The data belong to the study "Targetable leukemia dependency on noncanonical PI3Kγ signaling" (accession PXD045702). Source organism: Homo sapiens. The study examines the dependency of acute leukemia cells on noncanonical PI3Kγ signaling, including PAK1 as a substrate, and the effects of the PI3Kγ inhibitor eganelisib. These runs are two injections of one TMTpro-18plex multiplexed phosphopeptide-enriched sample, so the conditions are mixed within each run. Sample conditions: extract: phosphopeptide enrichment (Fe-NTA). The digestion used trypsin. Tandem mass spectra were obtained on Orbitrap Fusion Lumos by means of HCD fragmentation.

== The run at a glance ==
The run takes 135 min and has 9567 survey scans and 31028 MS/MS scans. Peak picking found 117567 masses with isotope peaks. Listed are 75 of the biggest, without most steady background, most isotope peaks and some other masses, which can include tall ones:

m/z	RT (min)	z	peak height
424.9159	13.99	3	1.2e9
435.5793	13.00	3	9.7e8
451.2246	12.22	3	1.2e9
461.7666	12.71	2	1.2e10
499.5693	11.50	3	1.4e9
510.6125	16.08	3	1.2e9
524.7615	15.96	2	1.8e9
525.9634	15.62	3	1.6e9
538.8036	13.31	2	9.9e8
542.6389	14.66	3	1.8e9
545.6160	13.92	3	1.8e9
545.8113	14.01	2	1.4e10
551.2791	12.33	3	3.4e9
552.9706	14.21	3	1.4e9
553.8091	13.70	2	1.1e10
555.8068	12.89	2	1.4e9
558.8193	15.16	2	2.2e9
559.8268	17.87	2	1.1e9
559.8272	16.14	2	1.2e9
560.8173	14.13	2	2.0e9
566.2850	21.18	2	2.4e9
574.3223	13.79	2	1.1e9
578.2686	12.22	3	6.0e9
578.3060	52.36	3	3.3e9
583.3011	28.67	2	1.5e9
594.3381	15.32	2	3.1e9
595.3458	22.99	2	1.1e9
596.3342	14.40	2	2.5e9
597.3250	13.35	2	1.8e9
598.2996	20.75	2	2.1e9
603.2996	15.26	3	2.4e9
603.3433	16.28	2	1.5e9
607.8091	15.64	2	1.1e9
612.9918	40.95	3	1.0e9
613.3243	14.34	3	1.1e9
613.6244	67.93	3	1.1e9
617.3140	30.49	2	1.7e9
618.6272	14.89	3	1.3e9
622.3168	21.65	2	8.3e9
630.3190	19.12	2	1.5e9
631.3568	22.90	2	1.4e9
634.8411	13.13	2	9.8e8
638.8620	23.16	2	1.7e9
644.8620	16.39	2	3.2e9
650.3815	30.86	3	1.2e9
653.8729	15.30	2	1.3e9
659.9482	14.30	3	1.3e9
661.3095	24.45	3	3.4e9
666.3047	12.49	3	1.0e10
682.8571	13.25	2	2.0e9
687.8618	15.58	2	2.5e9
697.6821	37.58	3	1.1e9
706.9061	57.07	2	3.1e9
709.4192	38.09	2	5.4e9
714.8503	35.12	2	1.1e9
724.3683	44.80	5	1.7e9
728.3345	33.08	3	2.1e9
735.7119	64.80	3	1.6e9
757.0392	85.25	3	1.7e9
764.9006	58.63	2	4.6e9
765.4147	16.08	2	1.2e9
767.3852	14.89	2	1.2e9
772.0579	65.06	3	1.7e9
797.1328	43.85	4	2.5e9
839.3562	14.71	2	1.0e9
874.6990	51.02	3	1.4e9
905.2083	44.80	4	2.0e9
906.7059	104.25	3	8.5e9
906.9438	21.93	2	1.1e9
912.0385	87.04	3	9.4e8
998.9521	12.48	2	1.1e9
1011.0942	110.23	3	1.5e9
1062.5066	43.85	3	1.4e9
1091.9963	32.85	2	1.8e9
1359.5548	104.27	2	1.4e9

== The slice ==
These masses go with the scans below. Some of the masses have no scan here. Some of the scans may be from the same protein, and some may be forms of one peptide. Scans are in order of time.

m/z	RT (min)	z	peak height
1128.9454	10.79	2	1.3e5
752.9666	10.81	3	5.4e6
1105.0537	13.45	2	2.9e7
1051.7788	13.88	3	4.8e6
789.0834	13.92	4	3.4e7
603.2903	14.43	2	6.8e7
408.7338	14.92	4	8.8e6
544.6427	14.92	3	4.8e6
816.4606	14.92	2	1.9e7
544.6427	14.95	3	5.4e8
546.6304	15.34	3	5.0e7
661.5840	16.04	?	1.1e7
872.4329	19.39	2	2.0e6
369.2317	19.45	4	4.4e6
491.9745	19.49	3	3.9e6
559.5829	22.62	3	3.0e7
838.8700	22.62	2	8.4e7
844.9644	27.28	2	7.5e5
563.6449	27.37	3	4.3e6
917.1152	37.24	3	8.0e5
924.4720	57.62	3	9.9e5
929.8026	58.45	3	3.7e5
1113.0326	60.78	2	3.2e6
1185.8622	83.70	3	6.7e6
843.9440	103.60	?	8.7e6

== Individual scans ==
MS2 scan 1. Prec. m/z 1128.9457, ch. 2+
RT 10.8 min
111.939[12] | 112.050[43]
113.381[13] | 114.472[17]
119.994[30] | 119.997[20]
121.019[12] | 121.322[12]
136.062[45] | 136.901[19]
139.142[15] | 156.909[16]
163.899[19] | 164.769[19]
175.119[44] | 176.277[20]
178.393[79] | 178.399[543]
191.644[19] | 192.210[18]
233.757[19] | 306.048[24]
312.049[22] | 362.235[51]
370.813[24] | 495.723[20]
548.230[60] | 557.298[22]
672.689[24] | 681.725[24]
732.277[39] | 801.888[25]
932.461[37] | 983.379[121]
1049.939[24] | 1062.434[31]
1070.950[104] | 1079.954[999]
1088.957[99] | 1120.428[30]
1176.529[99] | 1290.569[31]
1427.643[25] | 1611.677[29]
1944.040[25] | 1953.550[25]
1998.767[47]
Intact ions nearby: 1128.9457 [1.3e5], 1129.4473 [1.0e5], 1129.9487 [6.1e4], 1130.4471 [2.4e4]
Sequence: [TMTpro]-GPSQEEEDNHS[Phospho]DEEDR
Conf.: 90%
Marked peaks: prec-H3PO4(2+) = 1079.954, y8-H3PO4 = 983.379, b8 = 1176.529, y4 = 548.230, b1 = 362.235, y1 = 175.119, y6-H3PO4 = 732.277, b6 = 932.461, b9 = 1290.569, prec-NH3(2+) = 1120.428, b12-H3PO4 = 1611.677, b10 = 1427.643

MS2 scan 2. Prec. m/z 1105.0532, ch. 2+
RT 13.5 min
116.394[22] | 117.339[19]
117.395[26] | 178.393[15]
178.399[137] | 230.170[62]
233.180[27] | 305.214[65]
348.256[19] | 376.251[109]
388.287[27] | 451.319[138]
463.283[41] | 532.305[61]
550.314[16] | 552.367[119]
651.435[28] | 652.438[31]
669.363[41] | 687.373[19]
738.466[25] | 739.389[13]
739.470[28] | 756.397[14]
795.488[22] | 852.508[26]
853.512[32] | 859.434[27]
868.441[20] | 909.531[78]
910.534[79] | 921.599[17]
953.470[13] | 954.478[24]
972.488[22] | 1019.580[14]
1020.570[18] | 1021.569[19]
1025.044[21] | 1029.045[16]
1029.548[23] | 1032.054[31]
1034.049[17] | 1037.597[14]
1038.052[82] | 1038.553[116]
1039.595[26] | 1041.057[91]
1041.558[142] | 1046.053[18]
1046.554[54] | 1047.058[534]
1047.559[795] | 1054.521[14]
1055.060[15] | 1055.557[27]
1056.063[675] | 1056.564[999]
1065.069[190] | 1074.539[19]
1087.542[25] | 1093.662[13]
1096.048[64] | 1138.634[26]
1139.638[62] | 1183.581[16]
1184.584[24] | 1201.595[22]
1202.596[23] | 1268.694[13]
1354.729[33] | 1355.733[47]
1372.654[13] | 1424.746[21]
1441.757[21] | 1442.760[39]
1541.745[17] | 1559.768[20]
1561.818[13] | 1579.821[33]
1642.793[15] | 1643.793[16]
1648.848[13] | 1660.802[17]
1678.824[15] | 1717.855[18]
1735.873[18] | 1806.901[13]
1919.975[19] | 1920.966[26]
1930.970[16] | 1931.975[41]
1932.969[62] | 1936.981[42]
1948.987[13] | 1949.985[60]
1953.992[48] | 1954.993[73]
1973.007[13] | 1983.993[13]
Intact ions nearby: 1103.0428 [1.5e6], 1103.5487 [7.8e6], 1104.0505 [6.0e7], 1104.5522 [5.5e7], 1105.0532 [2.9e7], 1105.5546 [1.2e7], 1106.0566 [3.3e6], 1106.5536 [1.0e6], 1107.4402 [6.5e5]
Sequence: [TMTpro]-ASSHS[Phospho]SQTQGGGSVTK[TMTpro] picked at isotope +2
Conf.: 55%
Competing matches: [TMTpro]-ASSHSS[Phospho]QTQGGGSVTK[TMTpro] picked at isotope +2 [35%]
The peaks do not settle the modification site.
Marked peaks, taking the likeliest candidate: prec-H3PO4(2+) 13C3 = 1056.564, prec-H3PO4(2+) 13C2 = 1056.063, y1 = 451.319, y2 = 552.367, b1 = 376.251, y7 13C = 910.534, y7 = 909.531, tag ion = 305.214, y9 13C = 1139.638, b3-H2O = 532.305, b4-H2O = 669.363, b2 = 463.283, y6 13C = 853.512, y3 13C = 652.438, y3 = 651.435, y4 13C = 739.470, prec-H3PO4(2+) 13C = 1055.557, y6 = 852.508, y9 = 1138.634, y4 = 738.466, y5 = 795.488, b4 = 687.373, y8-NH3 13C = 1021.569, a1 = 348.256, y8-NH3 = 1020.570, b3 = 550.314, prec-H3PO4(2+) = 1055.060, y8-H2O = 1019.580, y8 = 1037.597, b5-H3PO4 = 756.397

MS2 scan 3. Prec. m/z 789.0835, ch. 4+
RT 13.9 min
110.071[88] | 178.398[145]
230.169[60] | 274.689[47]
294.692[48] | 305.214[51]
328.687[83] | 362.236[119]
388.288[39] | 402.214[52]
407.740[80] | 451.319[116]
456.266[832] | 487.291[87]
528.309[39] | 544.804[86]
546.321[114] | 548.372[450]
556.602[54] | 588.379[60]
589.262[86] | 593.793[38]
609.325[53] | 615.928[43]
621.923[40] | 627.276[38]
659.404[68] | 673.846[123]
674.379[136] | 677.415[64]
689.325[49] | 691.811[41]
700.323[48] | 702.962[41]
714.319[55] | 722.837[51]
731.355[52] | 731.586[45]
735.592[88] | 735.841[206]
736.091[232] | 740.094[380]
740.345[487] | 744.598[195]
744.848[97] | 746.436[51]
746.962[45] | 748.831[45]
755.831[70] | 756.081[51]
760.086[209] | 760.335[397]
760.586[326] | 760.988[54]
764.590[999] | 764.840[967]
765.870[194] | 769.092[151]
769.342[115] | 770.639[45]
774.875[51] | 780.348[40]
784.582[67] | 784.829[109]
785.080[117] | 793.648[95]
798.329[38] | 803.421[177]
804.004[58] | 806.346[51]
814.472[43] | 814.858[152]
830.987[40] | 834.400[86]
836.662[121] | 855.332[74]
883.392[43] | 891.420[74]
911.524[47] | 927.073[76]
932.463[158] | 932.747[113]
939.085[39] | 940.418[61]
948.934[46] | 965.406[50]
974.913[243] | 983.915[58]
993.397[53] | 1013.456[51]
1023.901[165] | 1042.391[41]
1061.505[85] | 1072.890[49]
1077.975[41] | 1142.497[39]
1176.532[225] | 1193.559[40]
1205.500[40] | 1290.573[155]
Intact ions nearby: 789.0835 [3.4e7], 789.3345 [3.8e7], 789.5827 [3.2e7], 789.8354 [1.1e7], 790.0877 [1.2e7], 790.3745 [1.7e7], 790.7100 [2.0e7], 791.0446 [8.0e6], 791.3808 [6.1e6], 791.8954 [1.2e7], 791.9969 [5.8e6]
Compared with scan 1, this peptide measures about 896.43 Da heavier. Recurring here: that scan's b1, b6, b8 and b9.
Sequence: [TMTpro]-GPSQEEEDNHS[Phospho]DEEDRAS[Phospho]EPK[TMTpro]
Conf.: 99%
Marked peaks: prec-H3PO4(4+) = 764.590, prec-H3PO4(4+) 13C = 764.840, y2 = 548.372, b8 = 1176.532, b5 = 803.421, b6 = 932.463, b9 = 1290.573, y11-H3PO4(2+) = 814.858, b4 = 674.379, y9-H3PO4(2+) = 673.846, b1 = 362.236, prec-NH3(4+) 13C = 785.080, y1 = 451.319, b3 = 546.321, prec-NH3(4+) = 784.829, Imm-H = 110.071, y6-H3PO4(2+) = 487.291, y7-H3PO4(2+) = 544.804, b7 = 1061.505, b12(2+) = 855.332, y3-H2O = 659.404, prec-H2O(4+) = 784.582, y3 = 677.415, y13-H3PO4(2+) = 940.418, b10(2+) = 714.319, y8-H3PO4(2+) = 609.325, y10-H3PO4(2+) = 731.355, tag ion = 305.214, y4-H3PO4 = 746.436, b12-H3PO4(2+) = 806.346, y9(2+) = 722.837, y2(2+) = 274.689, b11-H3PO4(2+) = 748.831, b16(3+) = 746.962, b17(3+) = 770.639, y12-H3PO4(2+) = 883.392, y12(3+) = 621.923, y10(2+) = 780.348, b3-H2O = 528.309, y7(2+) = 593.793

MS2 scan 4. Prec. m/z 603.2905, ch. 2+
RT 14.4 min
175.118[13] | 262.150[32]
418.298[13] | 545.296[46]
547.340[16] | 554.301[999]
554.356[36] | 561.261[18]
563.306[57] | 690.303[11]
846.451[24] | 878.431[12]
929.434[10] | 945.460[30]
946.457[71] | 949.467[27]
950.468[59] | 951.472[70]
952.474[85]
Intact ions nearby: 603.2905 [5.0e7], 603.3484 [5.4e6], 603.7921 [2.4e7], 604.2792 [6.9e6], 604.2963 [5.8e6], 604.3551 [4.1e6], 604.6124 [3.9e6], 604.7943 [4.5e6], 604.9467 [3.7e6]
Sequence: [TMTpro]-LES[Phospho]TESR
Conf.: 65%
Competing matches: [TMTpro]-LEST[Phospho]ESR [30%]
The peaks do not settle the modification site.
Marked peaks, taking the likeliest candidate: prec-H3PO4(2+) = 554.301, y2 = 262.150, b5-H3PO4 = 846.451, y5-H3PO4 = 561.261, b2 = 547.340, y1 = 175.118, b1 = 418.298, y6-H3PO4 = 690.303

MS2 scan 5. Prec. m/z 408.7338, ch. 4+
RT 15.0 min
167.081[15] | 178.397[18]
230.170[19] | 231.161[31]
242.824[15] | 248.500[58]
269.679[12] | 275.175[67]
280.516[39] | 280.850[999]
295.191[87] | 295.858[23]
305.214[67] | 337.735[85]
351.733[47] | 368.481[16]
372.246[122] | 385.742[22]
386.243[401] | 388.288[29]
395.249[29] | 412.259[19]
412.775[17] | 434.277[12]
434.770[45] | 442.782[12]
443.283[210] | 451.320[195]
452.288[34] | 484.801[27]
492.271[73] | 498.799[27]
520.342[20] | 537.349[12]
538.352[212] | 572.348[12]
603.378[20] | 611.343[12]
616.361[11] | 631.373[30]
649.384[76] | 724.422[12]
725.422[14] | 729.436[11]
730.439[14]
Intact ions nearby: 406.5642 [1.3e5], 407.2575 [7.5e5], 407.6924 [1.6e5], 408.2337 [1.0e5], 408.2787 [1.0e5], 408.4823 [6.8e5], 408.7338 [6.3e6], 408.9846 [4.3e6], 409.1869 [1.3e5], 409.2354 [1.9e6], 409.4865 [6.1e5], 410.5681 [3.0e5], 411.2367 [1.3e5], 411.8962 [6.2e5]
Sequence: [TMTpro]-RQLS[Phospho]PQSK[TMTpro]
Conf.: 99%
Marked peaks: b4-H3PO4(2+) = 386.243, y2 = 538.352, y1 = 451.320, b2(2+) = 295.191, y3-NH3 = 649.384, tag ion = 305.214, b3(2+) = 351.733, b5-H3PO4(2+) = 434.770, b1(2+) = 231.161, b6-H3PO4(2+) = 498.799, y2-H2O = 520.342, y2(2+) = 269.679, b2-NH3 = 572.348

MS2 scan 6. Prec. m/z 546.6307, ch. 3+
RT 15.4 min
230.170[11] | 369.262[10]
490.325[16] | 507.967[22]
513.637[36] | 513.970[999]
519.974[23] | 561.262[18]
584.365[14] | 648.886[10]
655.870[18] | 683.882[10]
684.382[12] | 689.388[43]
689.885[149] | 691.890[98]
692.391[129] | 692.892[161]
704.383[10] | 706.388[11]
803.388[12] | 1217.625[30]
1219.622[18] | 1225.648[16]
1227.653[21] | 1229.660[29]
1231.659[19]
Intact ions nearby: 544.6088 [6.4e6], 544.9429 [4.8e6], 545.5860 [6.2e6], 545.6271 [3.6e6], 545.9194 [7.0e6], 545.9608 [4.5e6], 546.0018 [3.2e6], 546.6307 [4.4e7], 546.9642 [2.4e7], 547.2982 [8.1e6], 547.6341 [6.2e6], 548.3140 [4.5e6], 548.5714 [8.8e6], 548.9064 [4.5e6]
Sequence: [TMTpro]-K[TMTpro]LESTES[Phospho]R
Conf.: 95%
Marked peaks: prec-H3PO4(3+) = 513.970, y5-H3PO4 = 561.262, b3(2+) = 490.325, b5(2+) = 584.365, y7-H3PO4 = 803.388, b6(2+) = 648.886, b1(2+) = 369.262

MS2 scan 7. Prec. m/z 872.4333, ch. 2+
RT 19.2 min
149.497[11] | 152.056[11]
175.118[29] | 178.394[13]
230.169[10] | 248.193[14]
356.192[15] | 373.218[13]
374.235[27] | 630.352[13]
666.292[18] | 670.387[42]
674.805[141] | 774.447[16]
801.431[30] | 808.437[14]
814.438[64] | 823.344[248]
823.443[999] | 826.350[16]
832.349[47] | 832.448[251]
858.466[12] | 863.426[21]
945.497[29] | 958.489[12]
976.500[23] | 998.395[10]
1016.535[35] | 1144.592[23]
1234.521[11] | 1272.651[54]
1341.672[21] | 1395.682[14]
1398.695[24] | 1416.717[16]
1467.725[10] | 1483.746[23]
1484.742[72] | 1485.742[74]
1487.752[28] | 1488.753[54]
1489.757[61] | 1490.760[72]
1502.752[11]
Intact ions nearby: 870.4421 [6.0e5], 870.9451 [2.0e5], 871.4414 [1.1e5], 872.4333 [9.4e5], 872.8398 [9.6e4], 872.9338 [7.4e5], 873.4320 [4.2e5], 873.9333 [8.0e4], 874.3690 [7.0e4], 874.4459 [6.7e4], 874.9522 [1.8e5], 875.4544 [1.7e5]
Sequence: [TMTpro]-S[Phospho]GAQASSTPLSPTR
Conf.: 99%
Marked peaks: prec-H3PO4(2+) = 823.443, y13 = 1272.651, y6 = 670.387, y10 = 1016.535, y1 = 175.118, y9 = 945.497, b8-H3PO4 = 976.500, y11 = 1144.592, prec-H2O(2+) = 863.426, y3-NH3 = 356.192, y3 = 373.218, b4-H3PO4 = 630.352, y8 = 858.466

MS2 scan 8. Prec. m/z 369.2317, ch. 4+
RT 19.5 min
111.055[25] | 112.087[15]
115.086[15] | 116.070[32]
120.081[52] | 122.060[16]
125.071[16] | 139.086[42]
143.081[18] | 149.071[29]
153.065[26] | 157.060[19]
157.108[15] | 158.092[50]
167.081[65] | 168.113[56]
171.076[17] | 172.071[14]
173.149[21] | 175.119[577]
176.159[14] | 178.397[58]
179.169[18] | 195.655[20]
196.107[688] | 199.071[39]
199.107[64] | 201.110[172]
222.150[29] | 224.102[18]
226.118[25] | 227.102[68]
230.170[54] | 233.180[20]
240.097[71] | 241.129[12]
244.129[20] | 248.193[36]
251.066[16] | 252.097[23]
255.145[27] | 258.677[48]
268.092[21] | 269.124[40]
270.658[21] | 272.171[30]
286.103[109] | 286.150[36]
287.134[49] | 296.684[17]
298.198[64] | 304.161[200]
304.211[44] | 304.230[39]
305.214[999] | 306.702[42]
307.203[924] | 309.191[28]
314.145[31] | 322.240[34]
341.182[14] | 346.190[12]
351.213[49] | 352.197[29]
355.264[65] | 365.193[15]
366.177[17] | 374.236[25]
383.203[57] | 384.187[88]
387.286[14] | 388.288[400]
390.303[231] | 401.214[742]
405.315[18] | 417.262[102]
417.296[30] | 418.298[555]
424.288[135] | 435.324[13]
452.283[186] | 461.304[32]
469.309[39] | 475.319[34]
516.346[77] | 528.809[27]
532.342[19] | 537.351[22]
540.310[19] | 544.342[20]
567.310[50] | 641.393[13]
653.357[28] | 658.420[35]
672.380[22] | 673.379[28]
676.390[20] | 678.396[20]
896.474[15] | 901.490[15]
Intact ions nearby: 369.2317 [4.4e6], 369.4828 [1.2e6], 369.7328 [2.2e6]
Sequence: [TMTpro]-LGS[Dehydrated]PK[TMTpro]PER
Conf.: 90%
Marked peaks: tag ion = 305.214, y3 = 401.214, y1 = 175.119, b1 = 418.298, a1 = 390.303, y2 = 304.161, y3(2+) = 201.110, y4(2+) = 417.262, y3-NH3 = 384.187, a3 = 516.346, y3-H2O = 383.203, y1-NH3 = 158.092, y2-NH3 = 287.134, y2-H2O = 286.150, b2 = 475.319, y7(2+) = 528.809, b5(2+) = 537.351, b3 = 544.342, internal GS[Dehydrated]P = 224.102, y1-H2O = 157.108, Imm-R-NH3 = 112.087, b4 = 641.393

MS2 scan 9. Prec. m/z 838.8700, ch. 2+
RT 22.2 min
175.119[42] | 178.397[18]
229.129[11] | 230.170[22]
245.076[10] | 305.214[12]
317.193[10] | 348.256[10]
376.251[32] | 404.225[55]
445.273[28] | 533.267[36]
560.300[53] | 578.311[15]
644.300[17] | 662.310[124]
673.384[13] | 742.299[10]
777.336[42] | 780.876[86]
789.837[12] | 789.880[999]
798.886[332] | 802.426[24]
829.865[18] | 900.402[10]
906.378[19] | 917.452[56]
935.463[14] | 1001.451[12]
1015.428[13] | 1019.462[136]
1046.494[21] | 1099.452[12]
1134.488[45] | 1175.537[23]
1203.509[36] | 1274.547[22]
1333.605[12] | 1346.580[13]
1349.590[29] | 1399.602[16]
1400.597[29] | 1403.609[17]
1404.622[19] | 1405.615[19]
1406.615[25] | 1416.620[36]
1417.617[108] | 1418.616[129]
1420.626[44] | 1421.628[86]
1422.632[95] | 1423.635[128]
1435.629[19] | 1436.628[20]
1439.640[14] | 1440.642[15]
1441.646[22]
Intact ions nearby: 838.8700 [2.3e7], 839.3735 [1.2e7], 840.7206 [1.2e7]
Sequence: [TMTpro]-AS[Phospho]DLEDEESAAR
Conf.: 99%
Marked peaks: prec-H3PO4(2+) = 789.880, y9 = 1019.462, y6 = 662.310, b6-H3PO4 = 917.452, y4 = 404.225, b3-H3PO4 = 560.300, y10 = 1134.488, y1 = 175.119, y7 = 777.336, y5 = 533.267, y11-H3PO4 = 1203.509, b1 = 376.251, b2-H3PO4 = 445.273, b5-H3PO4 = 802.426, b8-H3PO4 = 1175.537, b7-H3PO4 = 1046.494, y8 = 906.378, prec-H2O(2+) = 829.865, y6-H2O = 644.300, b4-H3PO4 = 673.384, b6 = 1015.428, y9-H2O = 1001.451, tag ion = 305.214, b10-H3PO4 = 1333.605, y2-NH3 = 229.129, a1 = 348.256, b5 = 900.402, internal ED = 245.076, y3 = 317.193

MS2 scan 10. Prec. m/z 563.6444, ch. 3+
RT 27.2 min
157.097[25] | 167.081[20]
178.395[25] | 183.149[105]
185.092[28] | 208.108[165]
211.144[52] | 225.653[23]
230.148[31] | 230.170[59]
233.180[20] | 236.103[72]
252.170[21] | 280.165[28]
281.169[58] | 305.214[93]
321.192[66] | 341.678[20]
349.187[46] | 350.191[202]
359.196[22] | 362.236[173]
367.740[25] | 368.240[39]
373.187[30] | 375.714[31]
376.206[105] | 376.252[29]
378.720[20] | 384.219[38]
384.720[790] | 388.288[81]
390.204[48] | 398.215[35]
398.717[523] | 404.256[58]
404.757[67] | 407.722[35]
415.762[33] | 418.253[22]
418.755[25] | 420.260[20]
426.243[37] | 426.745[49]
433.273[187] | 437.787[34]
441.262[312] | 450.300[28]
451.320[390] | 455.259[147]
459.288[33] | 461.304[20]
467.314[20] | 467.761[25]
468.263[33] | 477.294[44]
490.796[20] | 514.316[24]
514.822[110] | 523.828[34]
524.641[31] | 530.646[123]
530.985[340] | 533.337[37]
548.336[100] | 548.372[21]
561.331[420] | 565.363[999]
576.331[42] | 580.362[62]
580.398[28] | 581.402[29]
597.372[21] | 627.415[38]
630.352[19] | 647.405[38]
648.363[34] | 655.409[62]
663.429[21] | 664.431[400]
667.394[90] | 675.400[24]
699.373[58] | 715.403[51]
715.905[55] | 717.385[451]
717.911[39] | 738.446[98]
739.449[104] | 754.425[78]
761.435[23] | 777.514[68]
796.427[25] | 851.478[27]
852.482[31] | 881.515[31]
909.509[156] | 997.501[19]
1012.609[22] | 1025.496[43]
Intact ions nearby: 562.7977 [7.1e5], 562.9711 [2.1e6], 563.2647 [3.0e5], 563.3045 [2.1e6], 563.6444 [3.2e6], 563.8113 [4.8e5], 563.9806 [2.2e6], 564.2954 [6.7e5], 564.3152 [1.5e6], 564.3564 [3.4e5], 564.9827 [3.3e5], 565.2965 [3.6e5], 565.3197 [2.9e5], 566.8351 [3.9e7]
Sequence: [TMTpro]-QQSS[Phospho]PLVNK[TMTpro]
Conf.: 95%
Marked peaks: y2 = 565.363, b4-H3PO4 = 717.385, b2 = 561.331, y3 = 664.431, y1 = 451.320, prec-H3PO4(3+) = 530.985, b1 = 433.273, y2-NH3 = 548.336, tag ion = 305.214, y4 = 777.514, b6 = 1025.496, y3-NH3 = 647.405, a2 = 533.337, b3 = 648.363, y5(2+) = 437.787, b3-H2O = 630.352, a6 = 997.501

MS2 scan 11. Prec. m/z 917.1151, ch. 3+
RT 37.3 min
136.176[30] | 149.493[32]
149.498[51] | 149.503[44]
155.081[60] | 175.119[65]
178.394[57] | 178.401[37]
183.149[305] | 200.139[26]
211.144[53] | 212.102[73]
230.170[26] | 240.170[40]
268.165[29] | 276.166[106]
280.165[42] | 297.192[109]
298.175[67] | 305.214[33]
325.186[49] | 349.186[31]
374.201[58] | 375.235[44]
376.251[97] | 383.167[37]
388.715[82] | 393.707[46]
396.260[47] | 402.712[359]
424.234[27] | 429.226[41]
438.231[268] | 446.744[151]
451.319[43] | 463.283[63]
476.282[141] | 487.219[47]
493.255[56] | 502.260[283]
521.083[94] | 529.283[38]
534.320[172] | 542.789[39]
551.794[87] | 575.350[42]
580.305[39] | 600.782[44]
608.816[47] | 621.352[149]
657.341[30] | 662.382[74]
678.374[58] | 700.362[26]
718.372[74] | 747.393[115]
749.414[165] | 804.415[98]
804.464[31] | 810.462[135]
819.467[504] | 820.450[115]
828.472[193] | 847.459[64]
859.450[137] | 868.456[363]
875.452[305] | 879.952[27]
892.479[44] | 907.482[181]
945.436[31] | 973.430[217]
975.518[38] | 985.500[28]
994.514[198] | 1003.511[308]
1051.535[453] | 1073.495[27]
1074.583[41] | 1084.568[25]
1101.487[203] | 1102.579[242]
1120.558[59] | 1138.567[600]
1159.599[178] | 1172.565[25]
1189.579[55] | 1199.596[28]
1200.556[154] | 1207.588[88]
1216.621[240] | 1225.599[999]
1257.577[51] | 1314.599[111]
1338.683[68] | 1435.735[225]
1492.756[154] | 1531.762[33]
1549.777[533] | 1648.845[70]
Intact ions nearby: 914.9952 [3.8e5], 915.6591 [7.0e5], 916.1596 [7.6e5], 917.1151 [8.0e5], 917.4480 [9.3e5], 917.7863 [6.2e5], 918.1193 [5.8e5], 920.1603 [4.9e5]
Sequence: [TMTpro]-ASASGS[Phospho]GAQVGGPISSGSSASSVTVTR
Conf.: 99%
Marked peaks: y13 = 1225.599, y12 = 1138.567, y17 = 1549.777, y11 = 1051.535, b9-H3PO4 = 1003.511, internal PI-CO = 183.149, b8-H3PO4 = 875.452, b10-H3PO4 = 1102.579, b12-H3PO4 = 1216.621, y15 = 1435.735, b8 = 973.430, b9 = 1101.487, y10 = 994.514, y9 = 907.482, b11-H3PO4 = 1159.599, b3 = 534.320, y7 = 749.414, b10 = 1200.556, y16 = 1492.756, b4 = 621.352, y4 = 476.282, y8 = 820.450, b6-H3PO4 = 747.393, b12 = 1314.599, y2 = 276.166, b7-H3PO4 = 804.415, b1 = 376.251, y13-H2O = 1207.588, y6 = 662.382, y15(2+) = 718.372, internal GGP = 212.102, y18 = 1648.845, y14 = 1338.683, internal PIS = 298.175, y1 = 175.119, b2 = 463.283, internal GP = 155.081, y12-H2O = 1120.558, b5 = 678.374, internal PI = 211.144, b11 = 1257.577, internal GGPI = 325.186, y3 = 375.235, internal PIS-H2O = 280.165, y5 = 575.350, tag ion = 305.214, y17-H2O = 1531.762, a8 = 945.436, internal GPI = 268.165, y19-H2O(2+) = 879.952, a9 = 1073.495, a10 = 1172.565

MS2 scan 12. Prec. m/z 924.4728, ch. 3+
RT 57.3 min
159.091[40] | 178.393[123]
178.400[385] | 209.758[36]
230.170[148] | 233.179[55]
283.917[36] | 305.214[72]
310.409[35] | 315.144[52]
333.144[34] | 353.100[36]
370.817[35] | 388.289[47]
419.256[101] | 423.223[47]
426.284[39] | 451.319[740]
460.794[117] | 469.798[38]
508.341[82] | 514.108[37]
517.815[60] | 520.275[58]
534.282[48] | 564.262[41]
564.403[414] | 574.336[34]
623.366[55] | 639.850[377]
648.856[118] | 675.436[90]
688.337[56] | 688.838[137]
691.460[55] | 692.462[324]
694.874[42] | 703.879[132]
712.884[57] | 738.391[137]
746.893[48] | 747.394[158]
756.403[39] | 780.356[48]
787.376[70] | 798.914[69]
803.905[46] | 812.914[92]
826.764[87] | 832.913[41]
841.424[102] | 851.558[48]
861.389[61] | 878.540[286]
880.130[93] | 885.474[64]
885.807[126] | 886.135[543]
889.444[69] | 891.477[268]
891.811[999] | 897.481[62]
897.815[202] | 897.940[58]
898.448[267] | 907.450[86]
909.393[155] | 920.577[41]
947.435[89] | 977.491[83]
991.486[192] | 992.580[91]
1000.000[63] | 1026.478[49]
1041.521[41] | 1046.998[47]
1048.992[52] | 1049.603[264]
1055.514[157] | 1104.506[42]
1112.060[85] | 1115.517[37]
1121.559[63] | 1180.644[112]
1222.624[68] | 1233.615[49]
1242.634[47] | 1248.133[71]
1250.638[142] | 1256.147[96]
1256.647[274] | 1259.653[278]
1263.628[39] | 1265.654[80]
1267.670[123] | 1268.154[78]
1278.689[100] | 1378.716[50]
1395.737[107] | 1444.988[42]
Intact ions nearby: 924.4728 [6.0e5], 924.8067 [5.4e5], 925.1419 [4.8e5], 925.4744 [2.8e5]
Sequence: [TMTpro]-NK[TMTpro]S[Phospho]NEDQSMGNWQIK[TMTpro]
Conf.: 99%
Marked peaks: prec-H3PO4(3+) = 891.811, y1 = 451.319, y2 = 564.403, b6-H3PO4(2+) = 639.850, y3 = 692.462, y4 = 878.540, b11-H3PO4(2+) = 898.448, y6 = 1049.603, b12-H3PO4(2+) = 991.486, b8-H3PO4(2+) = 747.394, b13-H3PO4(2+) = 1055.514, b6(2+) = 688.838, b7-H3PO4(2+) = 703.879, y8 = 1267.670, b3-H3PO4(2+) = 460.794, y7 = 1180.644, y9 = 1395.737, b10-H3PO4(2+) = 841.424, b1 = 419.256, b6-H3PO4 = 1278.689, b9-H3PO4(2+) = 812.914, y5 = 992.580, y3-NH3 = 675.436, b11(2+) = 947.435, b14-H3PO4(2+) = 1112.060, tag ion = 305.214, b8-H2O(2+) = 787.376, b4-H3PO4(2+) = 517.815, internal WQ = 315.144, y9-NH3 = 1378.716, b2 = 851.558, b13(2+) = 1104.506, b3-H3PO4 = 920.577, Imm-W = 159.091, b2(2+) = 426.284

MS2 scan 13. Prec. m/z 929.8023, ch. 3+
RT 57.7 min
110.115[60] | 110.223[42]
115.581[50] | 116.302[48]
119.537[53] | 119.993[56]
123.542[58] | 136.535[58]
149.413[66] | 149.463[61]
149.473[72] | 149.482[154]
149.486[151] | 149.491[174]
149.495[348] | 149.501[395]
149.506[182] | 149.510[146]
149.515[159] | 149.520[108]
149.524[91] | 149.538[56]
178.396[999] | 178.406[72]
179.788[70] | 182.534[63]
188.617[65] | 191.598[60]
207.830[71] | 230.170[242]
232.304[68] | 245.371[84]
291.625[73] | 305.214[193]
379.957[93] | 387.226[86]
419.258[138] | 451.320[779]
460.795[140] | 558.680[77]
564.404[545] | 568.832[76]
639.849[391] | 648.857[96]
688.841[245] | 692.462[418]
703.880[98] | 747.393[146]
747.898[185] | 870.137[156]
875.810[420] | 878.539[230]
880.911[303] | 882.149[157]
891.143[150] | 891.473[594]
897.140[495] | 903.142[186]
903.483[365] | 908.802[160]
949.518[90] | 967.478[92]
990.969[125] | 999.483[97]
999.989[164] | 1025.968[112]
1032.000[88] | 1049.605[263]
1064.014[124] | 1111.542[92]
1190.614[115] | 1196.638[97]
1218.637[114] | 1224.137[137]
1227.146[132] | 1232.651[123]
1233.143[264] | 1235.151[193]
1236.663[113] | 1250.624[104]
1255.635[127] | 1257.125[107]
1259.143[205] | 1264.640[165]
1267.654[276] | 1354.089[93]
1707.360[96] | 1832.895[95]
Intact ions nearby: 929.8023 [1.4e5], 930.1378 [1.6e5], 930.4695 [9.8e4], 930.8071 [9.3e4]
Against scan 12, the neutral mass is about 15.99 Da heavier. Recurring here: scan 12's b1, b6(2+), y1, y2, y3, y4 and y6. Moved by the same mass: that scan's y7 to 1196.638.
Sequence: [TMTpro]-NK[TMTpro]S[Phospho]NEDQSM[Oxidation]GNWQIK[TMTpro]
Conf.: 99%
Marked peaks: y1 = 451.320, y2 = 564.404, prec-H3PO4(3+) = 897.140, y3 = 692.462, b6-H3PO4(2+) = 639.849, y6 = 1049.605, b6(2+) = 688.841, y4 = 878.539, tag ion = 305.214, b8-H3PO4(2+) 13C = 747.898, b12-H3PO4(2+) 13C = 999.989, b8-H3PO4(2+) = 747.393, b3-H3PO4(2+) = 460.795, b1 = 419.258, b7-H3PO4(2+) = 703.880, y7 = 1196.638, b12-H3PO4(2+) = 999.483

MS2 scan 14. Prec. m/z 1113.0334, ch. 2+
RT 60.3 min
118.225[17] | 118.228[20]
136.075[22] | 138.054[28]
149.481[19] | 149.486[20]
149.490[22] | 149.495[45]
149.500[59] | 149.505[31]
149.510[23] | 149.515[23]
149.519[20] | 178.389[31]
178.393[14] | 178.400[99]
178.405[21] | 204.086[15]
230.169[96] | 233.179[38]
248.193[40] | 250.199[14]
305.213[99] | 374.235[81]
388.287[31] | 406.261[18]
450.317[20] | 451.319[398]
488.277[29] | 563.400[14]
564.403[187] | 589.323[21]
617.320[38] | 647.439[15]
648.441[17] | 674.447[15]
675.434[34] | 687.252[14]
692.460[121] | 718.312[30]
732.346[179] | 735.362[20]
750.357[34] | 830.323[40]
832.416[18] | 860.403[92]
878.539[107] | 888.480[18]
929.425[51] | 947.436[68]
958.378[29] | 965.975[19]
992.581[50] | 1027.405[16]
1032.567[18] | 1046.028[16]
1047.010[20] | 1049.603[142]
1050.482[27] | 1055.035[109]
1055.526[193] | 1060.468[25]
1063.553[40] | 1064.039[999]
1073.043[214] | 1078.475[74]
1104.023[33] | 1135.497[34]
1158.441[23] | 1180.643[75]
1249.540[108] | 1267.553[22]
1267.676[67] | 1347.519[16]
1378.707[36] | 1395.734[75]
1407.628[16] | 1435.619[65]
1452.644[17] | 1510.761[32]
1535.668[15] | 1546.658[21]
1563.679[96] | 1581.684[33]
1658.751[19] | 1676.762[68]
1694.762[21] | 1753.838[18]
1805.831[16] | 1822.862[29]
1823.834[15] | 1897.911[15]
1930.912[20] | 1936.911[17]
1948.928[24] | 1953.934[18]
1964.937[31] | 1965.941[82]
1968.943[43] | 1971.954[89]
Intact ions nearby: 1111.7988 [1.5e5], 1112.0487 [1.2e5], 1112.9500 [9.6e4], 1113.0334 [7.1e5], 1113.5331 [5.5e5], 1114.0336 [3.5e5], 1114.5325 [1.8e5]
Compared with scan 12, this peptide measures about 546.34 Da lighter. Shared peaks include that scan's y2, y3, y4, y5, y6, y7, y8 and y9.
Sequence: [TMTpro]-S[Phospho]NEDQSMGNWQIK[TMTpro]
Conf.: 99%
Marked peaks: prec-H3PO4(2+) = 1064.039, y1 = 451.319, y2 = 564.403, b4-H3PO4 = 732.346, y6 = 1049.603, y3 = 692.460, b9-H3PO4 = 1249.540, y4 = 878.539, tag ion = 305.213, b11-H3PO4 = 1563.679, b5-H3PO4 = 860.403, y7 = 1180.643, y9 = 1395.734, b7-H3PO4 = 1078.475, b12-H3PO4 = 1676.762, b6-H3PO4 = 947.436, y8 = 1267.676, b10-H3PO4 = 1435.619, y5 = 992.581, b4 = 830.323, b3-H3PO4 = 617.320, y9-NH3 = 1378.707, b8-H3PO4 = 1135.497, y3-NH3 = 675.434, prec-H2O(2+) = 1104.023, y10 = 1510.761, b2-H3PO4 = 488.277, b5 = 958.378, b7-H2O = 1158.441, y6-NH3 = 1032.567, y12 = 1753.838, b6-H2O = 1027.405, b9 = 1347.519, y3-H2O = 674.447

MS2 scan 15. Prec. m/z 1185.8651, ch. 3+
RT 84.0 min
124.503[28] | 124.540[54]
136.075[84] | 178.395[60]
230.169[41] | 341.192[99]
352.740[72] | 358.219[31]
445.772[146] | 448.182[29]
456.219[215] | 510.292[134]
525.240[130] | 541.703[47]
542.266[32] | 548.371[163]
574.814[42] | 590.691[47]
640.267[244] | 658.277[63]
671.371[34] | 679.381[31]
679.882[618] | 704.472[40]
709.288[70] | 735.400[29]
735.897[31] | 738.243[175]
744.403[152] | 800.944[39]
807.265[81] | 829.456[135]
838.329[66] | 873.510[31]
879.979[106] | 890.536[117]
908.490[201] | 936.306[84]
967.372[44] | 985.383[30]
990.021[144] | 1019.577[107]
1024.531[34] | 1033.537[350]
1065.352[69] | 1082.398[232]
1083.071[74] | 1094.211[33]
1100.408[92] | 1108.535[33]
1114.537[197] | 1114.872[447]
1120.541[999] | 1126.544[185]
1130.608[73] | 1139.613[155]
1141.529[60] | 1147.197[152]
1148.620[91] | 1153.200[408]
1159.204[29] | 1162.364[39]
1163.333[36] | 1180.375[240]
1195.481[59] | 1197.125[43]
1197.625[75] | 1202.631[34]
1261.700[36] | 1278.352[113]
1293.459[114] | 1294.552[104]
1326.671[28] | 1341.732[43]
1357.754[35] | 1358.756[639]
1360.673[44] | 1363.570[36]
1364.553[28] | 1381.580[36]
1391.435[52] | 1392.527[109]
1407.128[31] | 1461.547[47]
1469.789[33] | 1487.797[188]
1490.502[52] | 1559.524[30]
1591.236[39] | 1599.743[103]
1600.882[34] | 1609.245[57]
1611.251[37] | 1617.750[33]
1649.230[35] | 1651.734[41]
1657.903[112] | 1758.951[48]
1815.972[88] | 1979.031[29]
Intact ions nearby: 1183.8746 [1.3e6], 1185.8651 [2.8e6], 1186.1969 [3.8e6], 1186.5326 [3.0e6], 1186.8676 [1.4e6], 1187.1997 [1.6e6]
Sequence: [Acetyl]-AARDS[Phospho]DS[Phospho]EEDLVSYGTGLEPLEEGERPK[TMTpro]
Conf.: 99%
Marked peaks: y9 = 1358.756, y9(2+) = 679.882, prec-H3PO4(3+) = 1153.200, y16(2+) = 1033.537, b6-H3PO4 = 640.267, b10-H3PO4 = 1180.375, b4 = 456.219, y14(2+) = 908.490, y10 = 1487.797, b6 = 738.243, y2 = 548.371, y18(2+) = 1139.613, y10(2+) = 744.403, y5(2+) = 445.772, y15(2+) = 990.021, y12(2+) = 829.456, y6(2+) = 510.292, b5-H3PO4 = 525.240, y5 = 890.536, b11-H3PO4 = 1293.459, b10 = 1278.352, y12 = 1657.903, b12-H3PO4 = 1392.527, y6 = 1019.577, y13(2+) = 879.979, b3 = 341.192, y7 = 1148.620, y14 = 1815.972, b8-H3PO4 = 936.306, Imm-Y = 136.075, b7-H3PO4 = 807.265, y19(2+) 13C = 1197.625, y17(2+) = 1083.071, y7-H2O = 1130.608, y3(2+) = 352.740, b9-H3PO4 = 1065.352, b21-H2O(2+) = 1195.481, b12 = 1490.502, b11 = 1391.435, y13 = 1758.951, b10-H3PO4(2+) = 590.691, y22-H3PO4(2+) = 1360.673, y9-NH3 = 1341.732, y19(2+) = 1197.125, y7(2+) = 574.814, y3 = 704.472, y11(2+) = 800.944, b9 = 1163.333, y8 = 1261.700, y16-H2O(2+) = 1024.531, y9-NH3(2+) = 671.371, y11 = 1600.882, y10-H2O = 1469.789, y10-H2O(2+) 13C = 735.897, y5-NH3 = 873.510, b13-H2O = 1559.524, y10-H2O(2+) = 735.400, y15 = 1979.031

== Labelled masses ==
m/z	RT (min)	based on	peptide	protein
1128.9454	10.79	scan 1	[TMTpro]-GPSQEEEDNHS[Phospho]DEEDR	ZC3H18
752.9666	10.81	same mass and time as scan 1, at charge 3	[TMTpro]-GPSQEEEDNHS[Phospho]DEEDR	ZC3H18
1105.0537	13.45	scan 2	[TMTpro]-ASSHS[Phospho]SQTQGGGSVTK[TMTpro] picked at isotope +2 (site uncertain)	LMNA
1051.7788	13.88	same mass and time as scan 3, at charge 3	[TMTpro]-GPSQEEEDNHS[Phospho]DEEDRAS[Phospho]EPK[TMTpro]	ZC3H18
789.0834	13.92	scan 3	[TMTpro]-GPSQEEEDNHS[Phospho]DEEDRAS[Phospho]EPK[TMTpro]	ZC3H18
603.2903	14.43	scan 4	[TMTpro]-LES[Phospho]TESR (site uncertain)	LMNA
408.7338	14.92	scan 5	[TMTpro]-RQLS[Phospho]PQSK[TMTpro]	ZC3H18
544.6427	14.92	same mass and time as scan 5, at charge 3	[TMTpro]-RQLS[Phospho]PQSK[TMTpro]	ZC3H18
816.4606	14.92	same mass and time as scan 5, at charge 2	[TMTpro]-RQLS[Phospho]PQSK[TMTpro]	ZC3H18
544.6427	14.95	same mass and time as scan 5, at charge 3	[TMTpro]-RQLS[Phospho]PQSK[TMTpro]	ZC3H18
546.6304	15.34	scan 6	[TMTpro]-K[TMTpro]LESTES[Phospho]R	LMNA
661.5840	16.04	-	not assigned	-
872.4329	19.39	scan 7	[TMTpro]-S[Phospho]GAQASSTPLSPTR	LMNA
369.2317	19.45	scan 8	[TMTpro]-LGS[Dehydrated]PK[TMTpro]PER	ZC3H18
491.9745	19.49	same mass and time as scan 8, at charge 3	[TMTpro]-LGS[Dehydrated]PK[TMTpro]PER	ZC3H18
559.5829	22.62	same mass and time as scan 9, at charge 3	[TMTpro]-AS[Phospho]DLEDEESAAR	ZC3H18
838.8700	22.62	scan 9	[TMTpro]-AS[Phospho]DLEDEESAAR	ZC3H18
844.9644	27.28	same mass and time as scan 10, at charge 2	[TMTpro]-QQSS[Phospho]PLVNK[TMTpro]	GPATCH1
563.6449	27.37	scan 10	[TMTpro]-QQSS[Phospho]PLVNK[TMTpro]	GPATCH1
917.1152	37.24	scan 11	[TMTpro]-ASASGS[Phospho]GAQVGGPISSGSSASSVTVTR	LMNA
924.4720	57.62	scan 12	[TMTpro]-NK[TMTpro]S[Phospho]NEDQSMGNWQIK[TMTpro]	LMNA
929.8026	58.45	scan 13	[TMTpro]-NK[TMTpro]S[Phospho]NEDQSM[Oxidation]GNWQIK[TMTpro]	LMNA
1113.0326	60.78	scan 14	[TMTpro]-S[Phospho]NEDQSMGNWQIK[TMTpro]	LMNA
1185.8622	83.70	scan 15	[Acetyl]-AARDS[Phospho]DS[Phospho]EEDLVSYGTGLEPLEEGERPK[TMTpro]	GPATCH1
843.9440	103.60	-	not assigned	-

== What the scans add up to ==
- Scans 1, 3, 5, 8 and 9: 5 peptides of Zinc finger CCCH domain-containing protein 18 (ZC3H18, Q86VM9). These scans cover residues 45-77, 866-873 and 890-897 of its 953 residues.
- Scans 2, 4, 6, 7, 11, 12, 13 and 14: 7 peptides of Prelamin-A/C (LMNA, P02545). These scans cover residues 12-25, 402-417, 420-427, 456-470 and 598-624 of its 664 residues.
- Scans 10 and 15: 2 peptides of G patch domain-containing protein 1 (GPATCH1, Q9BRR8). These scans cover residues 2-29 and 712-720 of its 931 residues.